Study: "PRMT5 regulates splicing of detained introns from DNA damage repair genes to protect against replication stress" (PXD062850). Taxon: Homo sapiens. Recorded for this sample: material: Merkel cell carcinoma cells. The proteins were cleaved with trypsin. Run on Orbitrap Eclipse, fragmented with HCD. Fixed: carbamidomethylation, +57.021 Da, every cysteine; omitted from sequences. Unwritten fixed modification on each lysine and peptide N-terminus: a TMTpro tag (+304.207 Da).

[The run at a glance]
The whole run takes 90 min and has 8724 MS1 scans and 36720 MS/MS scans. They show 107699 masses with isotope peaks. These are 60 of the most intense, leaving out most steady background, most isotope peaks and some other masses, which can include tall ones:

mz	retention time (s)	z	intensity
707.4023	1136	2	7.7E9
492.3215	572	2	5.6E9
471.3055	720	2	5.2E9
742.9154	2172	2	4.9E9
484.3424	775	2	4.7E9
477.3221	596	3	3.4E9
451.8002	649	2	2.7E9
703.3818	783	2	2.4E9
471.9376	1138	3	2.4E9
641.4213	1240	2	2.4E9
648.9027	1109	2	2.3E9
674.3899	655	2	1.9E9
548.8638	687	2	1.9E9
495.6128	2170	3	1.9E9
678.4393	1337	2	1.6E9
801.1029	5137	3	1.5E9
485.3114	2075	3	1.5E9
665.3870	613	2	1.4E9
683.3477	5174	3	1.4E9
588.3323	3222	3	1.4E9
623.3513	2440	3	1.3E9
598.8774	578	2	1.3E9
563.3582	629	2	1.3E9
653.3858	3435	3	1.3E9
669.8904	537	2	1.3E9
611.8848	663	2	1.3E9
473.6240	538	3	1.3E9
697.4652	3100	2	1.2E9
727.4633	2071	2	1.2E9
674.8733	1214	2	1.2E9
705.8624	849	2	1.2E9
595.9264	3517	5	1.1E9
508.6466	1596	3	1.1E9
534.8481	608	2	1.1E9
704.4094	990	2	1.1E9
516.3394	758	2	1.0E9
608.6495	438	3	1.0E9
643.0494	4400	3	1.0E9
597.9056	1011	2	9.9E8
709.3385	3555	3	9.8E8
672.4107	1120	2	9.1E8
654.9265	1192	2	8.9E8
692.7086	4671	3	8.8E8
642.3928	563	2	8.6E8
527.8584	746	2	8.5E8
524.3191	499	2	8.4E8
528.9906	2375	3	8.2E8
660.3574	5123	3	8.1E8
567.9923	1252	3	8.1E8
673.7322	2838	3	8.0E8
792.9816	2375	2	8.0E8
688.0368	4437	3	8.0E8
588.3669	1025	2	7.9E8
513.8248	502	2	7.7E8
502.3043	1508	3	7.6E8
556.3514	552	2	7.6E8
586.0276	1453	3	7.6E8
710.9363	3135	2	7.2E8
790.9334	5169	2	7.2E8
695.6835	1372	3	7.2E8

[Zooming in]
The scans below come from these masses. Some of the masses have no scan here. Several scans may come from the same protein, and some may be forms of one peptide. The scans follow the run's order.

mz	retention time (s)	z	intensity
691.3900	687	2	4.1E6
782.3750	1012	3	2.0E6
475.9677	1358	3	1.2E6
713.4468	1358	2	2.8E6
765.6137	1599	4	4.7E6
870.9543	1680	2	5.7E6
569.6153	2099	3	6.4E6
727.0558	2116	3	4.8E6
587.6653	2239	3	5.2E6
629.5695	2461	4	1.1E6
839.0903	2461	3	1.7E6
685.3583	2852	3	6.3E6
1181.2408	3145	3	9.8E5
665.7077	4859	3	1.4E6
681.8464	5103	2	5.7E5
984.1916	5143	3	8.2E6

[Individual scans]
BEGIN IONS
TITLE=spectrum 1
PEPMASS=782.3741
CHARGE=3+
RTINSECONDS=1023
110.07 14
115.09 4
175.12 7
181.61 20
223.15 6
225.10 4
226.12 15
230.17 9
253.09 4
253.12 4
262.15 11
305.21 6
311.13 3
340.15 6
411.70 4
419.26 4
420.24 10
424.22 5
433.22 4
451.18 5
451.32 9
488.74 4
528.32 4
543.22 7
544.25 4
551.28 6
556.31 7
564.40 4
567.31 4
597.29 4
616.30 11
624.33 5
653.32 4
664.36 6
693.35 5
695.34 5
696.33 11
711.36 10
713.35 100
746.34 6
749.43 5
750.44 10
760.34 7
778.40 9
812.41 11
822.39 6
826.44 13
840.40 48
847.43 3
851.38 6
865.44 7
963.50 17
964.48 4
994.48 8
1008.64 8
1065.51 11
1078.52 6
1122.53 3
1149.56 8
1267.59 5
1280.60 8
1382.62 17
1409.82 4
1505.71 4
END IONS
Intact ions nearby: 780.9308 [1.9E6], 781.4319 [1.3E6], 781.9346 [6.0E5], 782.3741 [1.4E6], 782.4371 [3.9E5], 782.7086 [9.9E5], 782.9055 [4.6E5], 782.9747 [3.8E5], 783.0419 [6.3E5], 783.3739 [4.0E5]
Potential peptides:
* DFGSEPQMADHLPPQESR (very strong)
From: YLP motif-containing protein 1 (YLPM1, P49750)
Annotation:
110.07 imm. H
175.12 y1
225.10 int(DH-CO)
226.12 int(PQ)
253.09 int(DH)
262.15 y2
305.21 intact tag
420.24 b1
543.22 int(PQMAD)
567.31 b2
616.30 y5
624.33 b3
693.35 b4-H2O
695.34 y6-H2O
696.33 y6-NH3
711.36 b4
713.35 y6
760.34 b11(2+)
812.41 a5
822.39 b5-H2O
826.44 y7
840.40 b5
963.50 y8
1065.51 b7
1078.52 y9
1149.56 y10
1267.59 b9
1280.60 y11
1382.62 b10
1505.71 y13

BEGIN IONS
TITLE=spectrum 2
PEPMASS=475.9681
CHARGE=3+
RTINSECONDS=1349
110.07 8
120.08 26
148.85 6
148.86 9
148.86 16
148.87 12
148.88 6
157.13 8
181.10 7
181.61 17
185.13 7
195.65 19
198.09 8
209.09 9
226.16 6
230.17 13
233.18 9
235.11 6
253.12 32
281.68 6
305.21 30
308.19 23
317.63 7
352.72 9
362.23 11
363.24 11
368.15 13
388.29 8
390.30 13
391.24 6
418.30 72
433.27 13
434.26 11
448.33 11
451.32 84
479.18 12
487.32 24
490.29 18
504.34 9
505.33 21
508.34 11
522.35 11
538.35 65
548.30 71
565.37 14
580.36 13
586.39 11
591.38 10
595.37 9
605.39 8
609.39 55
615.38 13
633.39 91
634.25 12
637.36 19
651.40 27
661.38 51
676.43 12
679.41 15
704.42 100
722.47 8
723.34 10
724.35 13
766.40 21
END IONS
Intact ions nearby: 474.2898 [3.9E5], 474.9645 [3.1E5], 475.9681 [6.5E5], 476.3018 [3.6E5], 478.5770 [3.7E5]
Potential peptides:
* ISQALASK (very strong)
From: RNA polymerase II-associated protein 3 (RPAP3, Q9H6T3)
Annotation:
157.13 int(AL-CO)
185.13 int(AL)
226.16 y1(2+)
305.21 intact tag
390.30 a1
418.30 b1
451.32 y1
487.32 b2-H2O
505.33 b2
538.35 y2
591.38 y3-H2O
605.39 a3
609.39 y3
615.38 b3-H2O
633.39 b3
676.43 a4
704.42 b4
722.47 y4

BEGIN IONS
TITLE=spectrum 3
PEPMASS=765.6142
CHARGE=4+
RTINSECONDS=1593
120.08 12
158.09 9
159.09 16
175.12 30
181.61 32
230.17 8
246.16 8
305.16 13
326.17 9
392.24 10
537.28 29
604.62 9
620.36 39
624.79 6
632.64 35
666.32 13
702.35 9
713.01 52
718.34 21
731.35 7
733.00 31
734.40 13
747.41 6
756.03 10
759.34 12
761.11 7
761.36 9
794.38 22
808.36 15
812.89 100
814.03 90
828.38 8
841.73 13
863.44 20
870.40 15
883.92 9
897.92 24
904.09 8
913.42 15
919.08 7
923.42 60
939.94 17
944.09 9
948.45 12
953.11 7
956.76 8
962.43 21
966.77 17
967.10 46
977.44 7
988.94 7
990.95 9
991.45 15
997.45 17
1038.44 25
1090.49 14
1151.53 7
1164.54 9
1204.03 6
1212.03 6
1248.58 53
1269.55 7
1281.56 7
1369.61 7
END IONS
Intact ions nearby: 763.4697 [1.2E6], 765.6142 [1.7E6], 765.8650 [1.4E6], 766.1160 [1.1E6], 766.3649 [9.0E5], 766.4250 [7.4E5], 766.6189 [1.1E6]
Potential peptides:
* SLDNEWDRDYGRPLDEQESQFR (very strong)
From: YLP motif-containing protein 1 (YLPM1, P49750)
Annotation:
120.08 imm. F
158.09 y1-NH3
159.09 imm. W
175.12 y1
305.16 y2-NH3
326.17 int(PLD)
392.24 b1
537.28 y4
604.62 b12(3+)
620.36 b3
624.79 y10(2+)
632.64 y15(3+)
666.32 y5
713.01 b15(3+)
718.34 b9(2+)
731.35 y12(2+)
733.00 y17(3+)
734.40 b4
756.03 b16(3+)
761.11 parent-H2O(4+)
761.36 parent-NH3(4+)
794.38 y6
812.89 y13(2+)
814.03 y19(3+)
828.38 b11(2+)
841.73 b18(3+)
863.44 b5
870.40 y14(2+)
897.92 b12-NH3(2+)
913.42 b20(3+)
923.42 y7
939.94 y15-NH3(2+)
948.45 y15(2+)
997.45 y16-NH3(2+)
1038.44 y8
1090.49 y17-NH3(2+)
1151.53 y9
1164.54 b7
1212.03 y19-NH3(2+)
1248.58 y10
1269.55 y20-NH3(2+)

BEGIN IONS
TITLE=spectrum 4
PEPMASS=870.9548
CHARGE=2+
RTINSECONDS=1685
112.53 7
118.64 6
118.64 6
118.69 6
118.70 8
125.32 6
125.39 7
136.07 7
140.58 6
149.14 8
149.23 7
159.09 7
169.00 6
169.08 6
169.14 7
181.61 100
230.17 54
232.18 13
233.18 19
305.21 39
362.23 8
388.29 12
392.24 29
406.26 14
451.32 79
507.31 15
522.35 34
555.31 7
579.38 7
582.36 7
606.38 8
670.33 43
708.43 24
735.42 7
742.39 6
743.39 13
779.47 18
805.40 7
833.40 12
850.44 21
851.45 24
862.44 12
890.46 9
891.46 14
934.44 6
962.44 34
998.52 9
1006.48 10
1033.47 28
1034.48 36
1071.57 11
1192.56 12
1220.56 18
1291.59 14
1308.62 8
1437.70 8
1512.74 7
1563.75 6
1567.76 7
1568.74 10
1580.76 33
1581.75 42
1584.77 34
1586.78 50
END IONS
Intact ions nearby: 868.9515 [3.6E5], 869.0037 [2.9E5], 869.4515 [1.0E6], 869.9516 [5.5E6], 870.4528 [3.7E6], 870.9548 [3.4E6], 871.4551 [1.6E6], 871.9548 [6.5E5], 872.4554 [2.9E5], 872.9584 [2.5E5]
Potential peptides:
* SYDYEAWAK (very strong)
From: RNA polymerase II-associated protein 3 (RPAP3, Q9H6T3)
Annotation:
136.07 imm. Y
159.09 imm. W
305.21 intact tag
392.24 b1
451.32 y1
522.35 y2
555.31 b2
670.33 b3
708.43 y3
779.47 y4
805.40 a4
833.40 b4
862.44 parent-NH3(2+)
934.44 a5
962.44 b5
1033.47 b6
1034.48 b6+i
1071.57 y6
Another precursor seems to contribute: TTVEDFCMK, charge 2, m/z 869.95; its peaks: b2 507.31, y2 582.36, b3 606.38, b4 735.42, y3 742.39, b5 850.44

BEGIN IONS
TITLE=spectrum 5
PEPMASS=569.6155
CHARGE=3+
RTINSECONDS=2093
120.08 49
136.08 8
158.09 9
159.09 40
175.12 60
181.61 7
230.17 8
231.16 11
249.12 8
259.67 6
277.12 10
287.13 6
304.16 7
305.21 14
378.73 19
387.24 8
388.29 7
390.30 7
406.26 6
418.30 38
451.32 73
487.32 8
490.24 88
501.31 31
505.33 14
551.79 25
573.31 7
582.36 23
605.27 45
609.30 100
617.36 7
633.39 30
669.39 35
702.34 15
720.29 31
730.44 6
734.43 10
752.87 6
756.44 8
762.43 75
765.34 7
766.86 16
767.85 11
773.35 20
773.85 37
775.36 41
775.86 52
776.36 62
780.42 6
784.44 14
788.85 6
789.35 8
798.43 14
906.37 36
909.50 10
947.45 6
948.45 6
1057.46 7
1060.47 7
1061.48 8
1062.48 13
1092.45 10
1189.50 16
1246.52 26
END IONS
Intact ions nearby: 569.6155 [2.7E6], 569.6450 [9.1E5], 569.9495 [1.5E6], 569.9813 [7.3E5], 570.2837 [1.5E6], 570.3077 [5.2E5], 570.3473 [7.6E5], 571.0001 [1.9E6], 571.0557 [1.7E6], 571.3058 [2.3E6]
Potential peptides:
* RGPWWDDWER (very strong)
From: YLP motif-containing protein 1 (YLPM1, P49750)
Annotation:
158.09 y1-NH3
159.09 imm. W
175.12 y1
231.16 b1(2+)
259.67 b2(2+)
287.13 y2-NH3
304.16 y2
305.21 intact tag
490.24 y3
501.31 b2-NH3
551.79 b6(2+)
605.27 y4
609.30 b7(2+)
702.34 b8(2+)
720.29 y5
766.86 b9(2+)
784.44 b4-NH3
906.37 y6
1092.45 y7
1189.50 y8
1246.52 y9

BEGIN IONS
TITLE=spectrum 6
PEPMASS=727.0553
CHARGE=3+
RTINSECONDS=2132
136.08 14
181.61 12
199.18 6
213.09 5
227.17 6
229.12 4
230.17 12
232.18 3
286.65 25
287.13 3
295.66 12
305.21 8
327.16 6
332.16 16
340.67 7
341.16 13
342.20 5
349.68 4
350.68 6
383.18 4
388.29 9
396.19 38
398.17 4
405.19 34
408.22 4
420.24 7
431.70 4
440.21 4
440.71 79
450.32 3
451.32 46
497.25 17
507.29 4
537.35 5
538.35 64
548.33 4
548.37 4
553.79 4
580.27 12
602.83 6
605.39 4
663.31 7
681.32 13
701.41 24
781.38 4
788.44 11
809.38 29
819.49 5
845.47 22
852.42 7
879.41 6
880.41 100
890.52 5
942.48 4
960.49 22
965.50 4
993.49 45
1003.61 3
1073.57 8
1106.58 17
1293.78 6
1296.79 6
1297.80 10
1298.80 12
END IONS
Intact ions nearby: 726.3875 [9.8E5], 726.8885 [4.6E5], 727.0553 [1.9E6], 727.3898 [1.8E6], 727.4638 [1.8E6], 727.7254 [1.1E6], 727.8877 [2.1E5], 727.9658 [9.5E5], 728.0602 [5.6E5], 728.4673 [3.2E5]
Potential peptides:
* DCTQAILLDGSYSK (very strong)
From: RNA polymerase II-associated protein 3 (RPAP3, Q9H6T3)
Annotation:
136.08 imm. Y
199.18 int(IL-CO)
227.17 int(IL)
229.12 int(LD)
305.21 intact tag
342.20 y3-H2O(2+)
420.24 b1
451.32 y1
538.35 y2
580.27 b2
663.31 b3-H2O
681.32 b3
701.41 y3
781.38 a4
788.44 y4
809.38 b4
845.47 y5
852.42 a5
880.41 b5
942.48 y6-H2O
960.49 y6
965.50 a6
993.49 b6
1073.57 y7
1106.58 b7

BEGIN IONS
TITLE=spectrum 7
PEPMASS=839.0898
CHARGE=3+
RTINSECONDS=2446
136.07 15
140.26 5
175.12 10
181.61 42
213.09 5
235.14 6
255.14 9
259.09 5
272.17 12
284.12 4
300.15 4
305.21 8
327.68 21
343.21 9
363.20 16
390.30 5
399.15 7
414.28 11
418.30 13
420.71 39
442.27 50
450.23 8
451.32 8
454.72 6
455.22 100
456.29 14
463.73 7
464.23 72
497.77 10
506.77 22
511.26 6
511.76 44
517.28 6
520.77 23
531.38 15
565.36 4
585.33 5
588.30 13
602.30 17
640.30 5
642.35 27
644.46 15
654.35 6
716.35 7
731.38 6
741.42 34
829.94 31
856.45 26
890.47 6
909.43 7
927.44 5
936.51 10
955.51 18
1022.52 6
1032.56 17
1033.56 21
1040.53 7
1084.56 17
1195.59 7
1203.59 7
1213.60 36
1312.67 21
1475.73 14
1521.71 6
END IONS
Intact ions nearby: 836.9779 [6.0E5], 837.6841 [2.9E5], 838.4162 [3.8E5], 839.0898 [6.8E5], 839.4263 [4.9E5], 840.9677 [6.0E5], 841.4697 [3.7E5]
Potential peptides:
* HPDADSLYVEEVDVGEIAPR (very strong)
From: Aminoacyl tRNA synthase complex-interacting multifunctional protein 1 (AIMP1, Q12904)
Annotation:
136.07 imm. Y
175.12 y1
213.09 int(PD)
255.14 y2-NH3
259.09 int(EE)
272.17 y2
284.12 int(PDA)
300.15 int(GEI)
305.21 intact tag
327.68 b3(2+)
343.21 y3
363.20 b4(2+)
399.15 int(PDAD)
414.28 a1
420.71 b5(2+)
442.27 b1
455.22 b6-H2O(2+)
456.29 y4
464.23 b6(2+)
511.76 b7-H2O(2+)
520.77 b7(2+)
585.33 y5
602.30 b8(2+)
642.35 y6
654.35 b3
716.35 b10(2+)
741.42 y7
856.45 y8
909.43 b6-H2O
927.44 b6
955.51 y9
1022.52 b7-H2O
1040.53 b7
1084.56 y10
1195.59 y11-H2O
1203.59 b8
1213.60 y11
1312.67 y12
1475.73 y13

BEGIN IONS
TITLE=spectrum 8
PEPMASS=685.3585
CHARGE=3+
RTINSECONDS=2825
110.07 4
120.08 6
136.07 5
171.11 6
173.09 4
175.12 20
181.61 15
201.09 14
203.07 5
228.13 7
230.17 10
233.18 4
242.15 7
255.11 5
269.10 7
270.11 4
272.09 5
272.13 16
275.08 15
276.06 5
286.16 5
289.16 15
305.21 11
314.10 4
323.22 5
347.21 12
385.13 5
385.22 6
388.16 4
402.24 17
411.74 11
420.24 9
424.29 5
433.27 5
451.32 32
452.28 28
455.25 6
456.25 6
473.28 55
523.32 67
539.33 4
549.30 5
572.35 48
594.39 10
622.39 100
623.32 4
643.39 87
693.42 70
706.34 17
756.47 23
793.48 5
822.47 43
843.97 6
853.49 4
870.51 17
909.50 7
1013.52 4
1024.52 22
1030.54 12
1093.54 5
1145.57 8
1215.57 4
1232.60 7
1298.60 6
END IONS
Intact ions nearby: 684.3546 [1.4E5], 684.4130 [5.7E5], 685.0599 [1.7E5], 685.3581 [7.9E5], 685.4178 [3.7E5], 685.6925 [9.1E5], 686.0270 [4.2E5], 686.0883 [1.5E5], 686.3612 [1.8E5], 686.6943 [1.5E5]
Potential peptides:
* FAVAESDCNLAVALNR (very strong)
From: RNA polymerase II-associated protein 3 (RPAP3, Q9H6T3)
Annotation:
120.08 imm. F
171.11 int(AV)
173.09 int(AE-CO)
175.12 y1
201.09 int(AE)
203.07 int(SD)
228.13 int(NL)
242.15 int(AVA)
272.13 y2-NH3
275.08 int(CN)
276.06 int(DC)
289.16 y2
305.21 intact tag
385.22 y3-NH3
388.16 int(CNL)
402.24 y3
424.29 a1
452.28 b1
456.25 y4-NH3
473.28 y4
523.32 b2
572.35 y5
594.39 a3
622.39 b3
643.39 y6
693.42 b4
756.47 y7
822.47 b5
853.49 y8-NH3
870.51 y8
909.50 b6
1013.52 y9-NH3
1024.52 b7
1030.54 y9
1145.57 y10
1215.57 y11-NH3
1232.60 y11
1298.60 b9

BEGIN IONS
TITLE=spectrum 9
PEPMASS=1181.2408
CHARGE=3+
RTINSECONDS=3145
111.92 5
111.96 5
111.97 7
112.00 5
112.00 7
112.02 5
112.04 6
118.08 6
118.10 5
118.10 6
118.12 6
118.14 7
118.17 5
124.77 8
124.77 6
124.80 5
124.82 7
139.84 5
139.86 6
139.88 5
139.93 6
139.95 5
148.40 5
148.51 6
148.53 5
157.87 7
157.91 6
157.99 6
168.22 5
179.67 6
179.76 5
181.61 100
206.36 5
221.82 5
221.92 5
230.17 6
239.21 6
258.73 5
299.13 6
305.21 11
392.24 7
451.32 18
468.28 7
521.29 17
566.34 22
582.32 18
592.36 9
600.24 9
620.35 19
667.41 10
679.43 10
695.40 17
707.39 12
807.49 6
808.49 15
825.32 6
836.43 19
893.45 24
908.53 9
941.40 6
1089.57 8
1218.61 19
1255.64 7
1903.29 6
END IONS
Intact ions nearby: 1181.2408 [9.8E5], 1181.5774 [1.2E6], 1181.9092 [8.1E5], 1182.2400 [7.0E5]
Potential peptides:
* SEVSEGPVEPSNWDQNVQSMETQIDK (very strong)
From: YLP motif-containing protein 1 (YLPM1, P49750)
Annotation:
299.13 int(PSN)
305.21 intact tag
392.24 b1
451.32 y1
521.29 b2
566.34 y2
592.36 a3
600.24 int(PSNWD)
620.35 b3
679.43 y3
707.39 b4
807.49 y4
836.43 b5
893.45 b6
908.53 y5
1089.57 b8
1218.61 b9
1255.64 y8

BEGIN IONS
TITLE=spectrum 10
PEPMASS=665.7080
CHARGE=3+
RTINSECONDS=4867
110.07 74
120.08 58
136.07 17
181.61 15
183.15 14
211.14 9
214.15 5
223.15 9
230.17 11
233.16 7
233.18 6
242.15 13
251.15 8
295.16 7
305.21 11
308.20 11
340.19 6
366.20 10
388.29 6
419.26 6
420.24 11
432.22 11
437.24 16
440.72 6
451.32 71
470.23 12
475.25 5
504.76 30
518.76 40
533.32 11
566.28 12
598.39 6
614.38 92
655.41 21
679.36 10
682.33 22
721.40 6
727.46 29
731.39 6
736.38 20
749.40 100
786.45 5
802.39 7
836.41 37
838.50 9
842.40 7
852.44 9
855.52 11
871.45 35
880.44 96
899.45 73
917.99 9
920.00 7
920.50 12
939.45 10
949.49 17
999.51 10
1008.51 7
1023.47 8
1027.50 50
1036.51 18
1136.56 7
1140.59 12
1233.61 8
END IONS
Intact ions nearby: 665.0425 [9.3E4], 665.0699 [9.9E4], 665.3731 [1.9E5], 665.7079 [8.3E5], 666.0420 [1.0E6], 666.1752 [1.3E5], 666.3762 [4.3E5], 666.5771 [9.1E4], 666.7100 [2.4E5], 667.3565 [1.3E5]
Potential peptides:
* DISEMFLQIYK (very strong)
From: Mucin-1 (MUC1, P15941)
Annotation:
120.08 imm. F
136.07 imm. Y
214.15 int(LQ-CO)
242.15 int(LQ)
305.21 intact tag
420.24 b1
451.32 y1
533.32 b2
614.38 y2
721.40 a4
727.46 y3
731.39 b4-H2O
749.40 b4
838.50 y4-NH3
852.44 a5
855.52 y4
880.44 b5
999.51 a6
1027.50 b6
1140.59 b7

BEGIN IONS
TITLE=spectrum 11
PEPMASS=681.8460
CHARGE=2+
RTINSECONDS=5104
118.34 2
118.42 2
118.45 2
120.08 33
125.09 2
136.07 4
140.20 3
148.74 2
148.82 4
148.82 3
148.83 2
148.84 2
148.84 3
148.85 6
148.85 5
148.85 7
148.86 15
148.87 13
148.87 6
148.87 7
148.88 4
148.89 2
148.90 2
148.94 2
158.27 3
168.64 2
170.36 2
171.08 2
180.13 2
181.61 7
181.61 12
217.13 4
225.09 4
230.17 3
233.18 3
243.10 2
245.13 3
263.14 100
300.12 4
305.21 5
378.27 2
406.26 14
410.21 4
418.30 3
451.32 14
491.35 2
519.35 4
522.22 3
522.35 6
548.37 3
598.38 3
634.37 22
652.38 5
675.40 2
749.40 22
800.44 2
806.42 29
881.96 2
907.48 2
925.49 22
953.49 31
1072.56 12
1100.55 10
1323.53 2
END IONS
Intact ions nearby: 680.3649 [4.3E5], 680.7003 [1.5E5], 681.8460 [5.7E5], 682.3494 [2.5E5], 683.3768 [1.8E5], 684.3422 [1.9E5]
Potential peptides:
* TLDDGFFPF (very strong)
From: YLP motif-containing protein 1 (YLPM1, P49750)
Annotation:
120.08 imm. F
245.13 y2-H2O
263.14 y2
305.21 intact tag
378.27 a1
406.26 b1
410.21 y3
491.35 a2
519.35 b2
634.37 b3
749.40 b4
806.42 b5
925.49 a6
953.49 b6
1072.56 a7
1100.55 b7

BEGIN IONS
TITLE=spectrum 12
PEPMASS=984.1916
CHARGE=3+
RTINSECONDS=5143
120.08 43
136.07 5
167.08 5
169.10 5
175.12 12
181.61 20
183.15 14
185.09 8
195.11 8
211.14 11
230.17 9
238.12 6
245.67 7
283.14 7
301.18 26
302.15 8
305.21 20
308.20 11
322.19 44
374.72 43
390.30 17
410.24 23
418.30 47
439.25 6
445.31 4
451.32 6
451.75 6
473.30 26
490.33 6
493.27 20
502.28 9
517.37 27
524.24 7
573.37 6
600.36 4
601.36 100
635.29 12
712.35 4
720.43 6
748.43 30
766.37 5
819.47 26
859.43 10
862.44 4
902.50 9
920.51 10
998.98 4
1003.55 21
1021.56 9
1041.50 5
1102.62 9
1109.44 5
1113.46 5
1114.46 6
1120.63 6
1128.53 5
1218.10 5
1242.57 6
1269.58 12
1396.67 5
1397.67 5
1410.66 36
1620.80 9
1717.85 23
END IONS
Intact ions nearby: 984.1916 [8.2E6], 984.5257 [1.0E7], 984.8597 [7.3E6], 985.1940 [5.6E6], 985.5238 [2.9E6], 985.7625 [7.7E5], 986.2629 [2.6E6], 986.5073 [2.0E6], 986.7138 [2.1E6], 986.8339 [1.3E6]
Potential peptides:
* PAQFATTVLPPIPANSFQLESDFR (very strong)
From: RNA polymerase II-associated protein 3 (RPAP3, Q9H6T3)
Annotation:
120.08 imm. F
169.10 int(PA)
175.12 y1
183.15 int(LP-CO)
195.11 int(PP)
211.14 int(LP)
283.14 int(PAN)
305.21 intact tag
308.20 int(LPP)
322.19 y2
445.31 a2
473.30 b2
493.27 int(PIPAN)
524.24 y4
573.37 a3
601.36 b3
720.43 a4
748.43 b4
766.37 y6
819.47 b5
859.43 y15(2+)
902.50 b6-H2O
920.51 b6
1003.55 b7-H2O
1021.56 b7
1041.50 y8
1102.62 b8-H2O
1120.63 b8
1128.53 y9
1242.57 y10
1410.66 y12
1620.80 y14
1717.85 y15

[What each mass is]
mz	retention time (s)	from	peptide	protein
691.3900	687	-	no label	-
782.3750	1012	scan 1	DFGSEPQMADHLPPQESR	YLPM1
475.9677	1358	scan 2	ISQALASK	RPAP3
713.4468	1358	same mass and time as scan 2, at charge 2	ISQALASK	RPAP3
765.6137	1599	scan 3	SLDNEWDRDYGRPLDEQESQFR	YLPM1
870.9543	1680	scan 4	SYDYEAWAK	RPAP3
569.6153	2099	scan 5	RGPWWDDWER	YLPM1
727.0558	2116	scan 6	DCTQAILLDGSYSK	RPAP3
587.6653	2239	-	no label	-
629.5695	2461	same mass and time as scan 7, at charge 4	HPDADSLYVEEVDVGEIAPR	AIMP1
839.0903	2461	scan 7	HPDADSLYVEEVDVGEIAPR	AIMP1
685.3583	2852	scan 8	FAVAESDCNLAVALNR	RPAP3
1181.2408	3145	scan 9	SEVSEGPVEPSNWDQNVQSMETQIDK	YLPM1
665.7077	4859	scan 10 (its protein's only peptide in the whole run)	DISEMFLQIYK	MUC1 (rests on one peptide)
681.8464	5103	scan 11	TLDDGFFPF	YLPM1
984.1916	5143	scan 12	PAQFATTVLPPIPANSFQLESDFR	RPAP3

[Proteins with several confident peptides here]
- Scans 1, 3, 5, 9 and 11: 5 peptides of YLP motif-containing protein 1 (YLPM1, P49750). These scans cover residues 912-937, 1261-1270, 1303-1324, 1478-1495 and 1920-1928 of its 2146 residues.
- Scans 2, 4, 6, 8 and 12: 5 peptides of RNA polymerase II-associated protein 3 (RPAP3, Q9H6T3). These scans cover residues 87-95, 183-198, 244-251, 338-351 and 534-557 of its 665 residues.